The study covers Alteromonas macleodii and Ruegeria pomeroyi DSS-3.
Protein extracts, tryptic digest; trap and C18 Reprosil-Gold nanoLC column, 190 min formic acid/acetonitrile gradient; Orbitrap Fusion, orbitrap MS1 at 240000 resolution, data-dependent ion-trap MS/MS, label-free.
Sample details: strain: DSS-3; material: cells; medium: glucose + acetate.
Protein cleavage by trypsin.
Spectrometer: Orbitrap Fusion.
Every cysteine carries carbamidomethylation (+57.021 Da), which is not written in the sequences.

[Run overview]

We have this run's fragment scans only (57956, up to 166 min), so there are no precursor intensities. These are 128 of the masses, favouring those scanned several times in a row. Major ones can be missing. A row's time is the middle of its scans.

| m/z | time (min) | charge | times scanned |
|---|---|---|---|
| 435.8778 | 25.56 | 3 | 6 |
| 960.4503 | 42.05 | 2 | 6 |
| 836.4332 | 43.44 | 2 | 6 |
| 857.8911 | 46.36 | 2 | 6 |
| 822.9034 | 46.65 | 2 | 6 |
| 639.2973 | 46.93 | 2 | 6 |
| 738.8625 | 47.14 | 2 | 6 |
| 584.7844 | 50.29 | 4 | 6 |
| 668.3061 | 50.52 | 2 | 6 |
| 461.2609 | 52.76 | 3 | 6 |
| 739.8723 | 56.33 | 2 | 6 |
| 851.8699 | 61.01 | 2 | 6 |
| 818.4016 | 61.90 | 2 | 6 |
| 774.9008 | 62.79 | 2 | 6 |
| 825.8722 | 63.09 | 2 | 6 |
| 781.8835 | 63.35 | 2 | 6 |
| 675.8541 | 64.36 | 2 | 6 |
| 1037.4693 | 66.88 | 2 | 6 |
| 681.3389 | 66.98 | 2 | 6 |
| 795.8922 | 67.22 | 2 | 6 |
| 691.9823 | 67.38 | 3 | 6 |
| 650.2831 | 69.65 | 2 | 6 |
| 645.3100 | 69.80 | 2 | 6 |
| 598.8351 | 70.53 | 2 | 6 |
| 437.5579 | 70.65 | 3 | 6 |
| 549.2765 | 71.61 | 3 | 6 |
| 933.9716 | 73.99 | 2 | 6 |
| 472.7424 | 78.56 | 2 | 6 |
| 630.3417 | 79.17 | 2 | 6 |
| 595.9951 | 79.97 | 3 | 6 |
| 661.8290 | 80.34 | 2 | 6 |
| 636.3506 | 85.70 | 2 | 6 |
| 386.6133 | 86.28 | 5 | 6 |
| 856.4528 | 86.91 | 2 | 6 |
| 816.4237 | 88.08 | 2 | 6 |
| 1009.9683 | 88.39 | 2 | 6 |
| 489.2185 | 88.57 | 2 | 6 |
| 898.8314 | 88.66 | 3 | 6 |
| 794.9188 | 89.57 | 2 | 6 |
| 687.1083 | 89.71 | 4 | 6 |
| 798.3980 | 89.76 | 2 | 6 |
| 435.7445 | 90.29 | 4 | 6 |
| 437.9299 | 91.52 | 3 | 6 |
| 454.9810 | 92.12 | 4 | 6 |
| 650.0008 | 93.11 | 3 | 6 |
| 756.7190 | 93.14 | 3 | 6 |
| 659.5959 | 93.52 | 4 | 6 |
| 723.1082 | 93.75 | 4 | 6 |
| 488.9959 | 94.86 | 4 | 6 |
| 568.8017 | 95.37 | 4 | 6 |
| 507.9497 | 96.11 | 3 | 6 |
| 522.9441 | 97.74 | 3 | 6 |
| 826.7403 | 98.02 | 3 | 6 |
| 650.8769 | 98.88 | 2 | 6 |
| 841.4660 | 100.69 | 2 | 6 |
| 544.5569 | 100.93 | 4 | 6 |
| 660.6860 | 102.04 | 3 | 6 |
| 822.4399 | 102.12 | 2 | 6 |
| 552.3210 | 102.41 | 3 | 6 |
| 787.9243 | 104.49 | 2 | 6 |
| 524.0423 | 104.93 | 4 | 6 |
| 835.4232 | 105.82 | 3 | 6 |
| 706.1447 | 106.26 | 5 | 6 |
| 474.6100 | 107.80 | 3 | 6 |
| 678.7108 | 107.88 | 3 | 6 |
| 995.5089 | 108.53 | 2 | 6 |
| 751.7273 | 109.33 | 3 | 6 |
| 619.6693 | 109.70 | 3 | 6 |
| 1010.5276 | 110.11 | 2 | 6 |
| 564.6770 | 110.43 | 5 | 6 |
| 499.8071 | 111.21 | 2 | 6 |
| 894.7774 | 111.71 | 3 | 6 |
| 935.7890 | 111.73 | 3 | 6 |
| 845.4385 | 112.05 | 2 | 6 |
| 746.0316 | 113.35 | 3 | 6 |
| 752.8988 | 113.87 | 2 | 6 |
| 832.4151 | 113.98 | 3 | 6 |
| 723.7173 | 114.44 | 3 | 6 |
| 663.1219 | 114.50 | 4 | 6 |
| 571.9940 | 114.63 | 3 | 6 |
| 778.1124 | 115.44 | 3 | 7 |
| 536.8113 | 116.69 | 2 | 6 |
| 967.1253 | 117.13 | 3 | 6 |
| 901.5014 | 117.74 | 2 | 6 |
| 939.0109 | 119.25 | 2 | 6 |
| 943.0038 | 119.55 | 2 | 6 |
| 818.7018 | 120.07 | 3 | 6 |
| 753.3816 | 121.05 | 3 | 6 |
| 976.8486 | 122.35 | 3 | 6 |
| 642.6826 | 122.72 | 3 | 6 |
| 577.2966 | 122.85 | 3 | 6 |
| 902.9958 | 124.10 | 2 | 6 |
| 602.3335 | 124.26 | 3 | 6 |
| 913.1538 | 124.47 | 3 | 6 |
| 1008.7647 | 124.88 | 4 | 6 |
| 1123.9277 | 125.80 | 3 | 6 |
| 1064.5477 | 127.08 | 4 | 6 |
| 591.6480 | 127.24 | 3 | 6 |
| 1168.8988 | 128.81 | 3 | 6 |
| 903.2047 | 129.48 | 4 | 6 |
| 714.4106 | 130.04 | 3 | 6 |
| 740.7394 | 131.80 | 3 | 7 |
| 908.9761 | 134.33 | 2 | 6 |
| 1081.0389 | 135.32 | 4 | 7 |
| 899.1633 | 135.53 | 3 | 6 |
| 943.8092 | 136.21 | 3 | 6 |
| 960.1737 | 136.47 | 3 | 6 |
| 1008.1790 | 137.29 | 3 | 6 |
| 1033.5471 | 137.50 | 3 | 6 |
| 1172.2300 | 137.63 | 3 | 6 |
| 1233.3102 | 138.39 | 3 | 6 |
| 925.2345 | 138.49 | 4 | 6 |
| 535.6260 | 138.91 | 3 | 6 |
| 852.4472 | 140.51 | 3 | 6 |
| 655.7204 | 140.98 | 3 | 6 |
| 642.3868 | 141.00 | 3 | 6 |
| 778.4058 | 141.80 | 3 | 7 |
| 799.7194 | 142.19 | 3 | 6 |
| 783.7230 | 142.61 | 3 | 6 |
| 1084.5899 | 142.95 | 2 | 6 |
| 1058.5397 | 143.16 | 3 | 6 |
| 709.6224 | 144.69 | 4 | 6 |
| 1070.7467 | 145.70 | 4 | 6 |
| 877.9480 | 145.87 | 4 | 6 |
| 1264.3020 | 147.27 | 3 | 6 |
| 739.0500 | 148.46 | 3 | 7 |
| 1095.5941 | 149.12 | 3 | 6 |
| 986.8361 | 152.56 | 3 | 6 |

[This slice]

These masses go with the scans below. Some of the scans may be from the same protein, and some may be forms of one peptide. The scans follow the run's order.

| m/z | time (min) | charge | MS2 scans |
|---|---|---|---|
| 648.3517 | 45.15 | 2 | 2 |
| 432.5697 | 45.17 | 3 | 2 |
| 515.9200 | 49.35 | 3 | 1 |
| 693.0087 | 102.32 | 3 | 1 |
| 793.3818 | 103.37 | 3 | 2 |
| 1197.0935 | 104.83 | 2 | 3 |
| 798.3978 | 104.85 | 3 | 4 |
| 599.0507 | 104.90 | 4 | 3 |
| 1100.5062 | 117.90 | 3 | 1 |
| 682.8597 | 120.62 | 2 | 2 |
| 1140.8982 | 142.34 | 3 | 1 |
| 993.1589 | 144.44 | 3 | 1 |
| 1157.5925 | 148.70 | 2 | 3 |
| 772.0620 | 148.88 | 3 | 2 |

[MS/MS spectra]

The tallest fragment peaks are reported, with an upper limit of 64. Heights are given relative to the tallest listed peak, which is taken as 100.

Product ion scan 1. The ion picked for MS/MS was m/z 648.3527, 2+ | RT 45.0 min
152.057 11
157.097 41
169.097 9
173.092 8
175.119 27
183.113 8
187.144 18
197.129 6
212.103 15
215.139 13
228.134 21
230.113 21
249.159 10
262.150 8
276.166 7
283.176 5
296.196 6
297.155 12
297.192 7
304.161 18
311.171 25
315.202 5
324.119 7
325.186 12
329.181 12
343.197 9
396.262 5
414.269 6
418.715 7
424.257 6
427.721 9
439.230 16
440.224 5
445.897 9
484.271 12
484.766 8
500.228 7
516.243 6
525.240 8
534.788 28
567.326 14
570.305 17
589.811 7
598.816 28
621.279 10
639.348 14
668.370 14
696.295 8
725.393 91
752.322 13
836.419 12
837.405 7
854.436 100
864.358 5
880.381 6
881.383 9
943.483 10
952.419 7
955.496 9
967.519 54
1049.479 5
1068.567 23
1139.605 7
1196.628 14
Interpreted peaks: 175.119 -> y1 +R; 276.166 -> y2 +T; 439.230 -> y3 +Y; 567.326 -> y4 +K; 668.370 -> y5 +T; 725.393 -> y6 +G; 854.436 -> y7 +E; 427.721 -> y7(2+); 967.519 -> y8 +L; 1068.567 -> y9 +T; 534.788 -> y9(2+); 1139.605 -> y10 +A; 570.305 -> y10(2+); 1196.628 -> y11 +G; 598.816 -> y11(2+); 157.097 -> b2 +VG; 228.134 -> b3 +A; 329.181 -> b4 +T; 836.419 -> y7-H2O; 837.405 -> y7-NH3; 418.715 -> y7-H2O(2+); 589.811 -> y11-H2O(2+); 311.171 -> b4-H2O; 424.257 -> b5-H2O; 639.348 -> prec-H2O(2+); 173.092 -> internal AT; 187.144 -> internal TL-CO; 197.129 -> internal TL-H2O; 212.103 -> internal GAT-H2O; 215.139 -> internal TL; 230.113 -> internal GAT; 343.197 -> internal GATL
Possible identities: {"VGATLEGTKYTR": "99%"}
From: Twin-arginine translocation pathway signal sequence domain protein, putative (SPO2077, Q5LRP8)

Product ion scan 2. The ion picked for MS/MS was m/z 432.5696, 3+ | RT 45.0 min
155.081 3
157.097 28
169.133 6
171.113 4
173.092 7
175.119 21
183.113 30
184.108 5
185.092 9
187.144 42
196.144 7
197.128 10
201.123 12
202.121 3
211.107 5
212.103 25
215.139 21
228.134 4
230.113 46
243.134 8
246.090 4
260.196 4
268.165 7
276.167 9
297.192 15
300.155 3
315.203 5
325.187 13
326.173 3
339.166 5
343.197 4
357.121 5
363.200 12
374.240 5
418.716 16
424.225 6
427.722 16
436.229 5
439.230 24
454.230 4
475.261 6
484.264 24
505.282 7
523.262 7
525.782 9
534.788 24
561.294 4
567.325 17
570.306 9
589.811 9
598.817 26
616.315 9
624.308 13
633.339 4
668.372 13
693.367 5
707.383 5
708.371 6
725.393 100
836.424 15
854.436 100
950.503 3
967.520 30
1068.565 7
The same neutral mass as scan 1, at another charge and at about the same time. Shared peaks include that scan's y6, y7, y7(2+), y8, y9, y9(2+), y10(2+) and y11(2+).
Interpreted peaks: 175.119 -> y1 +R; 276.167 -> y2 +T; 439.230 -> y3 +Y; 567.325 -> y4 +K; 668.372 -> y5 +T; 725.393 -> y6 +G; 363.200 -> y6(2+); 854.436 -> y7 +E; 427.722 -> y7(2+); 967.520 -> y8 +L; 484.264 -> y8(2+); 1068.565 -> y9 +T; 534.788 -> y9(2+); 570.306 -> y10(2+) +A; 598.817 -> y11(2+) +G; 157.097 -> b2 +VG; 228.134 -> b3 +A; 561.294 -> b11(2+); 326.173 -> y5-NH3(2+); 707.383 -> y6-H2O; 708.371 -> y6-NH3; 836.424 -> y7-H2O; 418.716 -> y7-H2O(2+); 475.261 -> y8-H2O(2+); 525.782 -> y9-H2O(2+); 589.811 -> y11-H2O(2+); 155.081 -> internal AT-H2O; 173.092 -> internal AT; 187.144 -> internal TL-CO; 197.128 -> internal TL-H2O; 212.103 -> internal GAT-H2O; 215.139 -> internal TL; 230.113 -> internal GAT; 243.134 -> internal LE; 300.155 -> internal LEG; 343.197 -> internal GATL
Possible identities: {"VGATLEGTKYTR": "99%"}
From: Twin-arginine translocation pathway signal sequence domain protein, putative (SPO2077, Q5LRP8)

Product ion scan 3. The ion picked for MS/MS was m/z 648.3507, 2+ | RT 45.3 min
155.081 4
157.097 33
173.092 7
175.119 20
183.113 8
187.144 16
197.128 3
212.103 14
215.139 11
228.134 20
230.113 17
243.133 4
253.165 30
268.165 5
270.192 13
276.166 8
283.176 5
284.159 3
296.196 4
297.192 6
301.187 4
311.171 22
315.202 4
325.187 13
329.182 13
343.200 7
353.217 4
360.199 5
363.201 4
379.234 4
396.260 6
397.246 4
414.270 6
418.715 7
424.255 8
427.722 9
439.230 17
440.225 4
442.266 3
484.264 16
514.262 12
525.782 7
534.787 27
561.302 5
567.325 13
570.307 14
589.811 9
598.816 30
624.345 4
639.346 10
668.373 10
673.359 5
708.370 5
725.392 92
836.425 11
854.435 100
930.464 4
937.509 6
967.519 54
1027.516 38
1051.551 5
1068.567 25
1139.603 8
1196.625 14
The same neutral mass as scan 2, in a different charge state and at about the same time. The peaks in common include that scan's y7, y7(2+), y8, y8(2+), y9, y9(2+), y10(2+) and y11(2+).
Interpreted peaks: 175.119 -> y1 +R; 276.166 -> y2 +T; 439.230 -> y3 +Y; 567.325 -> y4 +K; 668.373 -> y5 +T; 725.392 -> y6 +G; 363.201 -> y6(2+); 854.435 -> y7 +E; 427.722 -> y7(2+); 967.519 -> y8 +L; 484.264 -> y8(2+); 1068.567 -> y9 +T; 534.787 -> y9(2+); 1139.603 -> y10 +A; 570.307 -> y10(2+); 1196.625 -> y11 +G; 598.816 -> y11(2+); 157.097 -> b2 +VG; 228.134 -> b3 +A; 329.182 -> b4 +T; 442.266 -> b5 +L; 708.370 -> y6-NH3; 836.425 -> y7-H2O; 418.715 -> y7-H2O(2+); 525.782 -> y9-H2O(2+); 589.811 -> y11-H2O(2+); 311.171 -> b4-H2O; 424.255 -> b5-H2O; 301.187 -> a4; 414.270 -> a5; 639.346 -> prec-H2O(2+); 155.081 -> internal AT-H2O; 173.092 -> internal AT; 187.144 -> internal TL-CO; 197.128 -> internal TL-H2O; 212.103 -> internal GAT-H2O; 215.139 -> internal TL; 230.113 -> internal GAT; 243.133 -> internal LE
Possible identities: {"VGATLEGTKYTR": "99%"}
From: Twin-arginine translocation pathway signal sequence domain protein, putative (SPO2077, Q5LRP8)
Another precursor seems to contribute: LRPGAELAENAR, charge 2, m/z 648.85; its peaks: 270.192 -> b2; 360.199 -> y3; 624.345 -> b6; 673.359 -> y6; 930.464 -> y9; 937.509 -> b9; 1027.516 -> y10; 1051.551 -> b10

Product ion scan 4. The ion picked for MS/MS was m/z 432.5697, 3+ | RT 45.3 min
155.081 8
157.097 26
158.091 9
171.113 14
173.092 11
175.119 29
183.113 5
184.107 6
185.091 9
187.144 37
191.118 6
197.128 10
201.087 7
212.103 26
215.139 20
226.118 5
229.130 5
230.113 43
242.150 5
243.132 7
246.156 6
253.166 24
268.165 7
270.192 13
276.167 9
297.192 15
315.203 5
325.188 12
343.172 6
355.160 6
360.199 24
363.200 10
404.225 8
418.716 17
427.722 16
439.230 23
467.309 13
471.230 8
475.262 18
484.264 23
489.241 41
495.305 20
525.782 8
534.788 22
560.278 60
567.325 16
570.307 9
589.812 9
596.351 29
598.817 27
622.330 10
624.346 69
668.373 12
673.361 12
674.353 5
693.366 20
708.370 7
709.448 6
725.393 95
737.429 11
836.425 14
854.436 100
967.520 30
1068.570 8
Same precursor as scan 2 and at about the same time. Recurring here: scan 2's y7, y7(2+), y8, y8(2+), y9, y9(2+), y10(2+) and y11(2+).
Interpreted peaks: 175.119 -> y1 +R; 276.167 -> y2 +T; 439.230 -> y3 +Y; 567.325 -> y4 +K; 668.373 -> y5 +T; 725.393 -> y6 +G; 363.200 -> y6(2+); 854.436 -> y7 +E; 427.722 -> y7(2+); 967.520 -> y8 +L; 484.264 -> y8(2+); 1068.570 -> y9 +T; 534.788 -> y9(2+); 570.307 -> y10(2+) +A; 598.817 -> y11(2+) +G; 157.097 -> b2 +VG; 158.091 -> y1-NH3; 708.370 -> y6-NH3; 836.425 -> y7-H2O; 418.716 -> y7-H2O(2+); 475.262 -> y8-H2O(2+); 525.782 -> y9-H2O(2+); 589.812 -> y11-H2O(2+); 155.081 -> internal AT-H2O; 173.092 -> internal AT; 187.144 -> internal TL-CO; 197.128 -> internal TL-H2O; 212.103 -> internal GAT-H2O; 215.139 -> internal TL; 230.113 -> internal GAT; 243.132 -> internal LE
Possible identities: {"VGATLEGTKYTR": "99%"}
From: Twin-arginine translocation pathway signal sequence domain protein, putative (SPO2077, Q5LRP8)
Another precursor seems to contribute: LRPGAELAENAR, charge 3, m/z 432.91; its peaks: 246.156 -> y2; 270.192 -> b2; 360.199 -> y3; 489.241 -> y4; 495.305 -> b5; 560.278 -> y5; 624.346 -> b6; 673.361 -> y6; 737.429 -> b7

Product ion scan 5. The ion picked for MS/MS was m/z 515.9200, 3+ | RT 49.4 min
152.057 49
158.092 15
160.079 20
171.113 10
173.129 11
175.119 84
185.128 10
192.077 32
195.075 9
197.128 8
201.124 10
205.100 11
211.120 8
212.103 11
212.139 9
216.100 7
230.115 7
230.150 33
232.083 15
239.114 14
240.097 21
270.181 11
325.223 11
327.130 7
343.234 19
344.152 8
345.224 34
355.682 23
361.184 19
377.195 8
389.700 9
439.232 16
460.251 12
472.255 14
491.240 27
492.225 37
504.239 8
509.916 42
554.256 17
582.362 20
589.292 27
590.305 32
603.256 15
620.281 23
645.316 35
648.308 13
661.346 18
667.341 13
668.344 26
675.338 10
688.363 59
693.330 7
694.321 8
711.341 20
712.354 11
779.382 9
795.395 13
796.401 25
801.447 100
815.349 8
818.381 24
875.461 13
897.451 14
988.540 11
Interpreted peaks: 175.119 -> y1 +R; 361.184 -> y3 +AD; 492.225 -> y4 +M; 620.281 -> y5 +Q; 818.381 -> y7 +PT; 645.316 -> y11(2+); 344.152 -> b3 +QQS; 158.092 -> y1-NH3; 603.256 -> y5-NH3; 239.114 -> b2-H2O; 240.097 -> b2-NH3; 327.130 -> b3-NH3; 439.232 -> b4-H2O; 711.341 -> b6-NH3; 355.682 -> b6-H2O(2+); 509.916 -> prec-H2O(3+)
Possible identities: {"QQSLRDPTQMADR": "99%"}
From: DNA polymerase IV (dinB, Q5LND1)
Another precursor seems to contribute: GDEKAADQAAVNAMR, charge 3, m/z 516.25; its peaks: 377.195 -> y3; 491.240 -> y4; 590.305 -> y5; 661.346 -> y6; 815.349 -> b8

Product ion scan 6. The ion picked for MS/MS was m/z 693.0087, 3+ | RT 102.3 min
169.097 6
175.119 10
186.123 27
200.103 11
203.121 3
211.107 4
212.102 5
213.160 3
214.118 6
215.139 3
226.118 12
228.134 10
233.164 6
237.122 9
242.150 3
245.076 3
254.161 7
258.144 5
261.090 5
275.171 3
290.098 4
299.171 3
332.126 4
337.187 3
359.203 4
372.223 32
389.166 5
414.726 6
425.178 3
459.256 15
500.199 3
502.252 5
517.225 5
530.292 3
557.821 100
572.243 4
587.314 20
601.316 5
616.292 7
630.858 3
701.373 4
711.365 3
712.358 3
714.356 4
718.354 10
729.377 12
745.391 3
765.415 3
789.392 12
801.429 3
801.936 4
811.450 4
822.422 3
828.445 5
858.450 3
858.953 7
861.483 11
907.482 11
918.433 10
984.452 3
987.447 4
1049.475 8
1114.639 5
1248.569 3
Interpreted peaks: no ion series assigned
Possible identities: no confident match
Part of the spectrum fits: VQSSDVLVAQMEAMGASPQK, charge 3, m/z 692.67; its peaks: 228.134 -> b2; 275.171 -> y2; 372.223 -> y3; 459.256 -> y4; 517.225 -> b5; 530.292 -> y5; 587.314 -> y6; 616.292 -> b6; 718.354 -> y7; 729.377 -> b7; 789.392 -> y8; 828.445 -> b8; 918.433 -> y9; 1049.475 -> y10; 1248.569 -> y12

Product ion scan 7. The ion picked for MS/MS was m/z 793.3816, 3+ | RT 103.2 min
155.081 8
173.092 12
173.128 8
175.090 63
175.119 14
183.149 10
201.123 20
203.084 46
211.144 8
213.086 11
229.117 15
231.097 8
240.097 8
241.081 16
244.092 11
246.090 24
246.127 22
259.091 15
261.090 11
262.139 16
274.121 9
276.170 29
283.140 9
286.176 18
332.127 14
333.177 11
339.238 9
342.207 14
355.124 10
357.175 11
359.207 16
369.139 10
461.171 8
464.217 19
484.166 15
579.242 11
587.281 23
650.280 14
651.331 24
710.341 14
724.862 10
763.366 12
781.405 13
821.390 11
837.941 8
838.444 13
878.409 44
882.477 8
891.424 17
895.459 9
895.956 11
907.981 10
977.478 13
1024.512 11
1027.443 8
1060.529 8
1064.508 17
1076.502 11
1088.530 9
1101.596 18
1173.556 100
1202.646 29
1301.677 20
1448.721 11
Interpreted peaks: 262.139 -> y2 +DK; 333.177 -> y3 +A; 464.217 -> y4 +M; 579.242 -> y5 +D; 650.280 -> y6 +A; 763.366 -> y7 +L; 891.424 -> y9 +GA; 1076.502 -> y11 +GQ; 1173.556 -> y12 +P; 587.281 -> y12(2+); 651.331 -> y13(2+) +K; 1448.721 -> y14 +F; 724.862 -> y14(2+); 781.405 -> y15(2+) +L; 837.941 -> y16(2+) +L; 895.459 -> y17(2+) +D; 1088.530 -> y20(2+) +EEQ; 203.084 -> b2 +AM; 332.127 -> b3 +E; 461.171 -> b4 +E; 175.090 -> a2; 155.081 -> internal PG; 201.123 -> internal DL-CO; 229.117 -> internal DL; 231.097 -> internal EE-CO; 241.081 -> internal EE-H2O; 244.092 -> internal QD; 259.091 -> internal EE; 261.090 -> internal ME; 276.170 -> internal FK; 283.140 -> internal PGQ; 357.175 -> internal QDL; 838.444 -> y16(2+) 13C; 895.956 -> y17(2+) 13C
Possible identities: {"AMEEQDLLFKPGQGALADMADK": "99%"}
From: Beta-lactamase (SPO1960, Q5LS10)
Another precursor seems to contribute: GGMLPLKPDMASLSVGSNNFPSR, charge 3, m/z 792.40; its peaks: 175.119 -> y1; 246.090 -> b3; 821.390 -> y7; 878.409 -> y8; 977.478 -> y9; 1064.508 -> y10

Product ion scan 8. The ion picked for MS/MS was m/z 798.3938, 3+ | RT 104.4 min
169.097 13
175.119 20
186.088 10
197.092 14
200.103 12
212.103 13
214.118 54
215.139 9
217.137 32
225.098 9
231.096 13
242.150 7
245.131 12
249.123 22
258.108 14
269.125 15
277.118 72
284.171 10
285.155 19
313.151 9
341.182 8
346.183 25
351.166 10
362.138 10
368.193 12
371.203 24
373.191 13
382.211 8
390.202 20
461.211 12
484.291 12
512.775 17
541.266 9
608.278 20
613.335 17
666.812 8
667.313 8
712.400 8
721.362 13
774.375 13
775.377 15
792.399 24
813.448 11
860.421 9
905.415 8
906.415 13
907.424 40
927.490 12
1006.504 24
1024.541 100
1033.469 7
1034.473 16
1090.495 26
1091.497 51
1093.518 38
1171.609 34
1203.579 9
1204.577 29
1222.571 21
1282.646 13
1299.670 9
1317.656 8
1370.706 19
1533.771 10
Interpreted peaks: 284.171 -> y2 +HK; 371.203 -> y3 +S; 484.291 -> y4 +I; 613.335 -> y5 +E; 712.400 -> y6 +V; 813.448 -> y7 +T; 927.490 -> y8 +N; 1024.541 -> y9 +P; 512.775 -> y9(2+); 1171.609 -> y10 +F; 1299.670 -> y11 +Q; 1370.706 -> y12 +A; 1533.771 -> y13 +Y; 214.118 -> b2 +VN; 285.155 -> b3 +A; 860.421 -> b8; 1222.571 -> b11 +YAQ; 1282.646 -> y11-NH3; 197.092 -> b2-NH3; 368.193 -> b4-H2O; 1204.577 -> b11-H2O; 792.399 -> prec-H2O(3+); 186.088 -> internal NA; 200.103 -> internal AQ; 212.103 -> internal PN; 215.139 -> internal TL; 225.098 -> internal SH; 231.096 -> internal TE; 313.151 -> internal PNT; 362.138 -> internal TEM; 541.266 -> internal PNTVE
Possible identities: {"VNATLTEMYAQFPNTVEISHK": "90%"}
From: Twin-arginine translocation pathway signal sequence domain protein, putative (SPO2077, Q5LRP8)
Another precursor seems to contribute: FEILGGAMGENALDR, charge 2, m/z 796.89; its peaks: 175.119 -> y1; 277.118 -> b2; 390.202 -> b3; 774.375 -> y7; 905.415 -> y8; 1033.469 -> y10; 1090.495 -> y11; 1203.579 -> y12

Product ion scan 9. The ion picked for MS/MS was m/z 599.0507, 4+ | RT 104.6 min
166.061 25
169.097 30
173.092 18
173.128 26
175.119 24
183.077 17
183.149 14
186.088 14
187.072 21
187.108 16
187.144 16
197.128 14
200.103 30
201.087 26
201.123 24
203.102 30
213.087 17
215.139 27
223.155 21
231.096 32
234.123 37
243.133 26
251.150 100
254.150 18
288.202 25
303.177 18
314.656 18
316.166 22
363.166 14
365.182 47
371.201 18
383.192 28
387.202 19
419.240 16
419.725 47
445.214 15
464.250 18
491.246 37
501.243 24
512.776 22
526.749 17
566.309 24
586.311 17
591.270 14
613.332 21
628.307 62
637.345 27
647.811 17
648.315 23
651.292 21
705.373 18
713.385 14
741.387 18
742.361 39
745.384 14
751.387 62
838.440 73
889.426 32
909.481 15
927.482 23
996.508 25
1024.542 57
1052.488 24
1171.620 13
Same neutral mass as scan 8, in a different charge state and at about the same time. Recurring here: that scan's y3, y5, y8, y9, y9(2+) and y10.
Interpreted peaks: 371.201 -> y3 +SHK; 613.332 -> y5 +EI; 927.482 -> y8 +NTV; 464.250 -> y8(2+); 1024.542 -> y9 +P; 512.776 -> y9(2+); 1171.620 -> y10 +F; 586.311 -> y10(2+); 909.481 -> y8-H2O
Possible identities: {"VNATLTEMYAQFPNTVEISHK": "90%"}
From: Twin-arginine translocation pathway signal sequence domain protein, putative (SPO2077, Q5LRP8)
Another precursor seems to contribute: EGLTVLEYFNSTHGAR, charge 3, m/z 598.63; its peaks: 175.119 -> y1; 187.072 -> b2; 303.177 -> y3; 742.361 -> y7; 889.426 -> y8; 1052.488 -> y9

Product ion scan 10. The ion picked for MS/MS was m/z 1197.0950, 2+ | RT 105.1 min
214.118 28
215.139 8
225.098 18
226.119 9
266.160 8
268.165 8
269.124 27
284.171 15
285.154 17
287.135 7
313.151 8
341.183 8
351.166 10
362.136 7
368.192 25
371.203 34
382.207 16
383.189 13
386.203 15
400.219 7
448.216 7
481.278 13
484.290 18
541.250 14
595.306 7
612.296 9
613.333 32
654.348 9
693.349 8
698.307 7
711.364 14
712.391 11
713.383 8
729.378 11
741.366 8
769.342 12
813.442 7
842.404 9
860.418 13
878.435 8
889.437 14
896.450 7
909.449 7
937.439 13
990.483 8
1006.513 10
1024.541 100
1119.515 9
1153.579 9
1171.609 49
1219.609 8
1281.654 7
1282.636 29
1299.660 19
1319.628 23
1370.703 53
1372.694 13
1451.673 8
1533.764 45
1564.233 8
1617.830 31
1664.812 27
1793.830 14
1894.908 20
Same neutral mass as scan 9, at another charge. The peaks in common include scan 9's y3, y5, y9 and y10.
Interpreted peaks: 284.171 -> y2 +HK; 371.203 -> y3 +S; 484.290 -> y4 +I; 613.333 -> y5 +E; 712.391 -> y6 +V; 813.442 -> y7 +T; 1024.541 -> y9 +PN; 1171.609 -> y10 +F; 1299.660 -> y11 +Q; 1370.703 -> y12 +A; 1533.764 -> y13 +Y; 1664.812 -> y14 +M; 1793.830 -> y15 +E; 1894.908 -> y16 +T; 214.118 -> b2 +VN; 285.154 -> b3 +A; 386.203 -> b4 +T; 729.378 -> b7 +LTE; 860.418 -> b8 +M; 266.160 -> y2-H2O; 1006.513 -> y9-H2O; 1153.579 -> y10-H2O; 1281.654 -> y11-H2O; 1282.636 -> y11-NH3; 368.192 -> b4-H2O; 481.278 -> b5-H2O; 711.364 -> b7-H2O; 842.404 -> b8-H2O; 215.139 -> internal TL; 225.098 -> internal SH; 269.124 -> internal NAT-H2O; 287.135 -> internal NAT; 313.151 -> internal PNT; 362.136 -> internal TEM; 400.219 -> internal NATL; 654.348 -> internal PNTVEI
Possible identities: {"VNATLTEMYAQFPNTVEISHK": "99%"}
From: Twin-arginine translocation pathway signal sequence domain protein, putative (SPO2077, Q5LRP8)

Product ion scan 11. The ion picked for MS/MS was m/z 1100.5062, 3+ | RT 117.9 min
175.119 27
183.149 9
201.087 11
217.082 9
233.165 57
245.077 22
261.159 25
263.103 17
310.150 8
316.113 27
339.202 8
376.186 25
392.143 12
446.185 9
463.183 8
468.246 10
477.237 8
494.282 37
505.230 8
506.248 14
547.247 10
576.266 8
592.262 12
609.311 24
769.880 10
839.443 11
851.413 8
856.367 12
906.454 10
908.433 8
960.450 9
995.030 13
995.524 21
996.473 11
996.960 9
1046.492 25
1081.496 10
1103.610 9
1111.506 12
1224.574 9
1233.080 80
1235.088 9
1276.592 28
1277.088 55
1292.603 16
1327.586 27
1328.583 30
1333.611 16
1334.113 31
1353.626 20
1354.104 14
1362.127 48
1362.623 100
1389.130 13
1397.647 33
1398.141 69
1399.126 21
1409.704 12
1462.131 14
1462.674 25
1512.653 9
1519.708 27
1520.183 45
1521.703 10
Interpreted peaks: 175.119 -> y1 +R; 494.282 -> y3 +YR; 609.311 -> y4 +D; 506.248 -> y8(2+); 769.880 -> y15(2+); 851.413 -> y16(2+) +Y; 960.450 -> y18(2+) +SM; 1046.492 -> y20(2+) +TA; 1233.080 -> y23(2+) +PFE; 1276.592 -> y24(2+) +S; 1333.611 -> y25(2+) +N; 1362.127 -> y26(2+) +G; 1397.647 -> y27(2+) +A; 261.159 -> b2 +LF; 376.186 -> b3 +D; 505.230 -> b4 +E; 576.266 -> b5 +A; 1389.130 -> y27-NH3(2+); 233.165 -> a2; 477.237 -> a4; 201.087 -> internal EA; 217.082 -> internal DE-CO; 245.077 -> internal DE; 263.103 -> internal FD; 316.113 -> internal DEA; 392.143 -> internal FDE; 463.183 -> internal FDEA; 1277.088 -> y24(2+) 13C; 1334.113 -> y25(2+) 13C; 1362.623 -> y26(2+) 13C; 1398.141 -> y27(2+) 13C
Possible identities: {"LFDEAGNSPFETASMYSGGGGLVSSIDDYRR selected as M+1": "85%", "LFDEAGN[Deamidated]SPFETASMYSGGGGLVSSIDDYRR": "15%"}
Either deamidation, or the instrument picked a heavier isotope.
From: Beta-lactamase (SPO1960, Q5LS10)

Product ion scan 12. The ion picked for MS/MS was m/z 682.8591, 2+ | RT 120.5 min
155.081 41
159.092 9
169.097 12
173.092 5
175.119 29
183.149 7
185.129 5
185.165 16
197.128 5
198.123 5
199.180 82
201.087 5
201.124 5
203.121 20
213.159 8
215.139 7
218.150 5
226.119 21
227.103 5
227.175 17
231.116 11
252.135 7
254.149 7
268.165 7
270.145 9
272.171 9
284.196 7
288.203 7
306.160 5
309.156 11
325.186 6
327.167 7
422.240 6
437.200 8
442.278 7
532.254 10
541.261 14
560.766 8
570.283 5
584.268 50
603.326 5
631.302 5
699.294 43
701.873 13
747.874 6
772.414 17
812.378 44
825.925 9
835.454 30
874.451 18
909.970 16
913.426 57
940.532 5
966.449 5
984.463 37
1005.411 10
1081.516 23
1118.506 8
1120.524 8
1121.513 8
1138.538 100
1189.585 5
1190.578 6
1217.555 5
Interpreted peaks: 175.119 -> y1 +R; 306.160 -> y2 +M; 437.200 -> y3 +M; 584.268 -> y4 +F; 699.294 -> y5 +D; 812.378 -> y6 +L; 913.426 -> y7 +T; 984.463 -> y8 +A; 1081.516 -> y9 +P; 541.261 -> y9(2+); 1138.538 -> y10 +G; 227.175 -> b2 +LI; 284.196 -> b3 +G; 966.449 -> y8-H2O; 532.254 -> y9-H2O(2+); 1120.524 -> y10-H2O; 1121.513 -> y10-NH3; 560.766 -> y10-H2O(2+); 199.180 -> a2; 155.081 -> internal GP; 169.097 -> internal PA; 173.092 -> internal AT; 197.128 -> internal TL-H2O; 215.139 -> internal TL; 226.119 -> internal GPA; 252.135 -> internal PAT-H2O; 268.165 -> internal IGP; 270.145 -> internal PAT; 327.167 -> internal GPAT
Possible identities: {"LIGPATLDFMMR": "99%"}
From: Beta-lactamase (SPO1960, Q5LS10)

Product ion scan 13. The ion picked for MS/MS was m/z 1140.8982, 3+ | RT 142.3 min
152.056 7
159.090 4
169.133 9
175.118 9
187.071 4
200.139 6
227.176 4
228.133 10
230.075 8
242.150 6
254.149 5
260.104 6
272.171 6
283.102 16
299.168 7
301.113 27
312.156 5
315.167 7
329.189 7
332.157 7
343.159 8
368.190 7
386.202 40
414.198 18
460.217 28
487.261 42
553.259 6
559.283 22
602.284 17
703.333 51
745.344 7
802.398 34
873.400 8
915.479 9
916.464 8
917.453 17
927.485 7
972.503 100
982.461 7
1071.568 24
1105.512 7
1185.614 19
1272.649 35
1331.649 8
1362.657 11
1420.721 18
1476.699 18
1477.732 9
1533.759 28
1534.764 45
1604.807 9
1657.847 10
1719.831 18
Interpreted peaks: 175.118 -> y1 +R; 272.171 -> y2 +P; 329.189 -> y3 +G; 487.261 -> y5 +TG; 602.284 -> y6 +D; 703.333 -> y7 +T; 802.398 -> y8 +V; 915.479 -> y9 +L; 972.503 -> y10 +G; 1071.568 -> y11 +V; 1185.614 -> y12 +N; 1272.649 -> y13 +S; 1533.759 -> y16 +GGF; 1604.807 -> y17 +A; 916.464 -> y19(2+) +LN; 187.071 -> b2 +AD; 301.113 -> b4 +GG; 414.198 -> b5 +I; 745.344 -> b8 +PYA; 873.400 -> b9 +Q; 343.159 -> y7-H2O(2+); 283.102 -> b4-H2O; 386.202 -> a5; 200.139 -> internal QV-CO; 228.133 -> internal QV; 230.075 -> internal DGG; 242.150 -> internal GAL; 260.104 -> internal MQ; 299.168 -> internal AQV; 332.157 -> internal PYA; 460.217 -> internal PYAQ; 559.283 -> internal PYAQV; 1534.764 -> y16 13C
Possible identities: {"ADGGIPYAQVMQVMGALNAGGFSNVGLVTDTGGPR": "99%"}
From: Biopolymer transport protein, ExbD/TolR family (SPO3111, Q5LNU2)

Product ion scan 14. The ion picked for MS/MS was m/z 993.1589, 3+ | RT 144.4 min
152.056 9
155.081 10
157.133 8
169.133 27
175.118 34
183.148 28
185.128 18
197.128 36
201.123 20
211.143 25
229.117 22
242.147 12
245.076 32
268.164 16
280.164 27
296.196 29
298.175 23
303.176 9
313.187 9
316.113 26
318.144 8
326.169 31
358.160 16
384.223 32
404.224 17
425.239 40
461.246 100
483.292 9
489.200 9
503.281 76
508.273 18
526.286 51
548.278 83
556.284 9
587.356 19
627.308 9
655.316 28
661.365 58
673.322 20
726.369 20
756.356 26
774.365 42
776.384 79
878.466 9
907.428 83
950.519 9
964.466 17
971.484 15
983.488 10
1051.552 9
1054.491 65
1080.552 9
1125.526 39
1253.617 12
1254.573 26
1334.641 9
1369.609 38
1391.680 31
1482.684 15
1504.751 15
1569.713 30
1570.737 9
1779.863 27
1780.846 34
Interpreted peaks: 175.118 -> y1 +R; 303.176 -> y2 +Q; 404.224 -> y3 +T; 461.246 -> y4 +G; 548.278 -> y5 +S; 661.365 -> y6 +L; 776.384 -> y7 +D; 907.428 -> y8 +M; 1054.491 -> y9 +F; 1125.526 -> y10 +A; 1254.573 -> y11 +E; 1369.609 -> y12 +D; 1482.684 -> y13 +L; 1569.713 -> y14 +S; 1779.863 -> y16 +PL; 185.128 -> b2 +AL; 673.322 -> b6; 774.365 -> b7 +T; 655.316 -> b6-H2O; 756.356 -> b7-H2O; 1051.552 -> b10-H2O; 157.133 -> a2; 169.133 -> internal PV-CO; 183.148 -> internal PL-CO; 197.128 -> internal PV; 201.123 -> internal LS; 211.143 -> internal PL; 229.117 -> internal VE; 245.076 -> internal DE; 280.164 -> internal TPV-H2O; 296.196 -> internal PVV; 298.175 -> internal TPV; 316.113 -> internal DEA; 326.169 -> internal VEP; 358.160 -> internal DEL; 425.239 -> internal PVVE; 489.200 -> internal LMDE; 526.286 -> internal PLSLD
Possible identities: {"ALMDELTPVVEPLSLDEAFMDLSGTQR": "99%"}
From: DNA polymerase IV (dinB, Q5LND1)

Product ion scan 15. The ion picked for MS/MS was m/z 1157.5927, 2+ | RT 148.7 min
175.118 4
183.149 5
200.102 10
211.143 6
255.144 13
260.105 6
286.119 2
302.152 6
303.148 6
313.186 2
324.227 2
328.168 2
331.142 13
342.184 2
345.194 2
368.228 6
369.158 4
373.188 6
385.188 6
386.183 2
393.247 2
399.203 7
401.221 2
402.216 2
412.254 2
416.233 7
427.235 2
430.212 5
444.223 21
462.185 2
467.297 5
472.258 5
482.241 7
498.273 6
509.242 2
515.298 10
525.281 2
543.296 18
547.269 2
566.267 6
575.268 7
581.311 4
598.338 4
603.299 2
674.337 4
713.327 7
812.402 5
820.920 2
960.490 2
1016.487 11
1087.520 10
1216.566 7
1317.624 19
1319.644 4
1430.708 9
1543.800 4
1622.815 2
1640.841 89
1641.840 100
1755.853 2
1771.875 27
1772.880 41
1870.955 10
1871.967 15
Interpreted peaks: 175.118 -> y1 +R; 509.242 -> y5; 566.267 -> y6 +G; 713.327 -> y7 +F; 812.402 -> y8 +V; 1016.487 -> y10 +GF; 1087.520 -> y11 +A; 1216.566 -> y12 +E; 1317.624 -> y13 +T; 1430.708 -> y14 +L; 1543.800 -> y15 +L; 1640.841 -> y16 +P; 820.920 -> y16(2+); 1771.875 -> y17 +M; 1870.955 -> y18 +V; 200.102 -> b3 +AAG; 331.142 -> b4 +M; 444.223 -> b5 +L; 543.296 -> b6 +V; 674.337 -> b7 +M; 1622.815 -> y16-H2O; 525.281 -> b6-H2O; 303.148 -> a4; 416.233 -> a5; 515.298 -> a6; 183.149 -> internal PL-CO; 211.143 -> internal PL; 260.105 -> internal AGM; 302.152 -> internal GML; 324.227 -> internal PLL; 328.168 -> internal VMP; 342.184 -> internal MPL; 373.188 -> internal AGML; 401.221 -> internal GMLV; 1641.840 -> y16 13C; 1772.880 -> y17 13C; 1871.967 -> y18 13C
Possible identities: {"AAGMLVMPLLTEAGFVFGGGYGR": "99%"}
From: Twin-arginine translocation pathway signal sequence domain protein, putative (SPO2077, Q5LRP8)

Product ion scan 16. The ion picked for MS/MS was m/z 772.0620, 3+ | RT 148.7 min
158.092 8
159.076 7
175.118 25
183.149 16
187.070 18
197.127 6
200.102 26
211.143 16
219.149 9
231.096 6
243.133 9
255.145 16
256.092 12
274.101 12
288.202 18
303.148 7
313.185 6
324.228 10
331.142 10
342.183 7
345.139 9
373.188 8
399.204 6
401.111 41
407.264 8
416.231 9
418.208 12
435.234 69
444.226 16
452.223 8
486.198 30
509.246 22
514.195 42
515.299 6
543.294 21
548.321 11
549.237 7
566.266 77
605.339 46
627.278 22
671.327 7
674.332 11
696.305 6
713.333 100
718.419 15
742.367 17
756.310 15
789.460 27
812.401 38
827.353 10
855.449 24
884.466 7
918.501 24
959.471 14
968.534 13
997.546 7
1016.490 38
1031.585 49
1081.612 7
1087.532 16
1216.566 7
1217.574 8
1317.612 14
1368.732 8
The same neutral mass as scan 15, at another charge and at about the same time. The peaks in common include that scan's y5, y6, y7, y8, y10, y11, y12 and y13.
Interpreted peaks: 175.118 -> y1 +R; 452.223 -> y4 +GYG; 509.246 -> y5 +G; 566.266 -> y6 +G; 713.333 -> y7 +F; 812.401 -> y8 +V; 959.471 -> y9 +F; 1016.490 -> y10 +G; 1087.532 -> y11 +A; 1216.566 -> y12 +E; 1317.612 -> y13 +T; 200.102 -> b3 +AAG; 331.142 -> b4 +M; 444.226 -> b5 +L; 543.294 -> b6 +V; 674.332 -> b7 +M; 884.466 -> b9 +PL; 997.546 -> b10 +L; 158.092 -> y1-NH3; 549.237 -> y6-NH3; 696.305 -> y7-NH3; 303.148 -> a4; 416.231 -> a5; 515.299 -> a6; 324.228 -> internal PLL; 342.183 -> internal MPL; 373.188 -> internal AGML; 1217.574 -> y12 13C
Possible identities: {"AAGMLVMPLLTEAGFVFGGGYGR": "99%"}
From: Twin-arginine translocation pathway signal sequence domain protein, putative (SPO2077, Q5LRP8)
Another precursor seems to contribute: ASDAQLEEVTDALLLAMHDLR, charge 3, m/z 771.06; its peaks: 159.076 -> b2; 274.101 -> b3; 288.202 -> y2; 345.139 -> b4; 671.327 -> y5; 742.367 -> y6; 855.449 -> y7; 968.534 -> y8; 1081.612 -> y9; 1368.732 -> y12

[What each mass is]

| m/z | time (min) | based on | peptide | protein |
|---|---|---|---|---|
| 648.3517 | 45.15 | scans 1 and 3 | VGATLEGTKYTR | Twin-arginine translocation pathway signal sequence domain protein, putative (Q5LRP8) |
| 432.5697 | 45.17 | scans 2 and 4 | VGATLEGTKYTR | Twin-arginine translocation pathway signal sequence domain protein, putative (Q5LRP8) |
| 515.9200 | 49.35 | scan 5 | QQSLRDPTQMADR | dinB |
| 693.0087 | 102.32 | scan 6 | unlabelled | - |
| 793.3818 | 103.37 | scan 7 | AMEEQDLLFKPGQGALADMADK | Beta-lactamase (Q5LS10) |
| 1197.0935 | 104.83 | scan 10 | VNATLTEMYAQFPNTVEISHK | Twin-arginine translocation pathway signal sequence domain protein, putative (Q5LRP8) |
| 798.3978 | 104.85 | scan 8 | VNATLTEMYAQFPNTVEISHK | Twin-arginine translocation pathway signal sequence domain protein, putative (Q5LRP8) |
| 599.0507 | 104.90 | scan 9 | VNATLTEMYAQFPNTVEISHK | Twin-arginine translocation pathway signal sequence domain protein, putative (Q5LRP8) |
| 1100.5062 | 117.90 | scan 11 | LFDEAGNSPFETASMYSGGGGLVSSIDDYRR selected as M+1 | Beta-lactamase (Q5LS10) |
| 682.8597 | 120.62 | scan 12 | LIGPATLDFMMR | Beta-lactamase (Q5LS10) |
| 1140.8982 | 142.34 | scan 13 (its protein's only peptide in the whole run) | ADGGIPYAQVMQVMGALNAGGFSNVGLVTDTGGPR | Biopolymer transport protein, ExbD/TolR family (Q5LNU2) (rests on one peptide) |
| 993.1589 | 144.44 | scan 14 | ALMDELTPVVEPLSLDEAFMDLSGTQR | dinB |
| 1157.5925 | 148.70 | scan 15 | AAGMLVMPLLTEAGFVFGGGYGR | Twin-arginine translocation pathway signal sequence domain protein, putative (Q5LRP8) |
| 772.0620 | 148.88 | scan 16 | AAGMLVMPLLTEAGFVFGGGYGR | Twin-arginine translocation pathway signal sequence domain protein, putative (Q5LRP8) |

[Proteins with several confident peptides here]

- Scans 1, 2, 3, 4, 8, 9, 10, 15 and 16: 3 peptides of Twin-arginine translocation pathway signal sequence domain protein, putative (SPO2077, Q5LRP8). These scans cover residues 43-86 and 176-187 of its 190 residues.
- Scans 5 and 14: 2 peptides of DNA polymerase IV (dinB, Q5LND1). These scans cover residues 122-148 and 334-346 of its 420 residues.
- Scans 7, 11 and 12: 3 peptides of Beta-lactamase (SPO1960, Q5LS10). These scans cover residues 148-169, 259-289 and 305-316 of its 411 residues.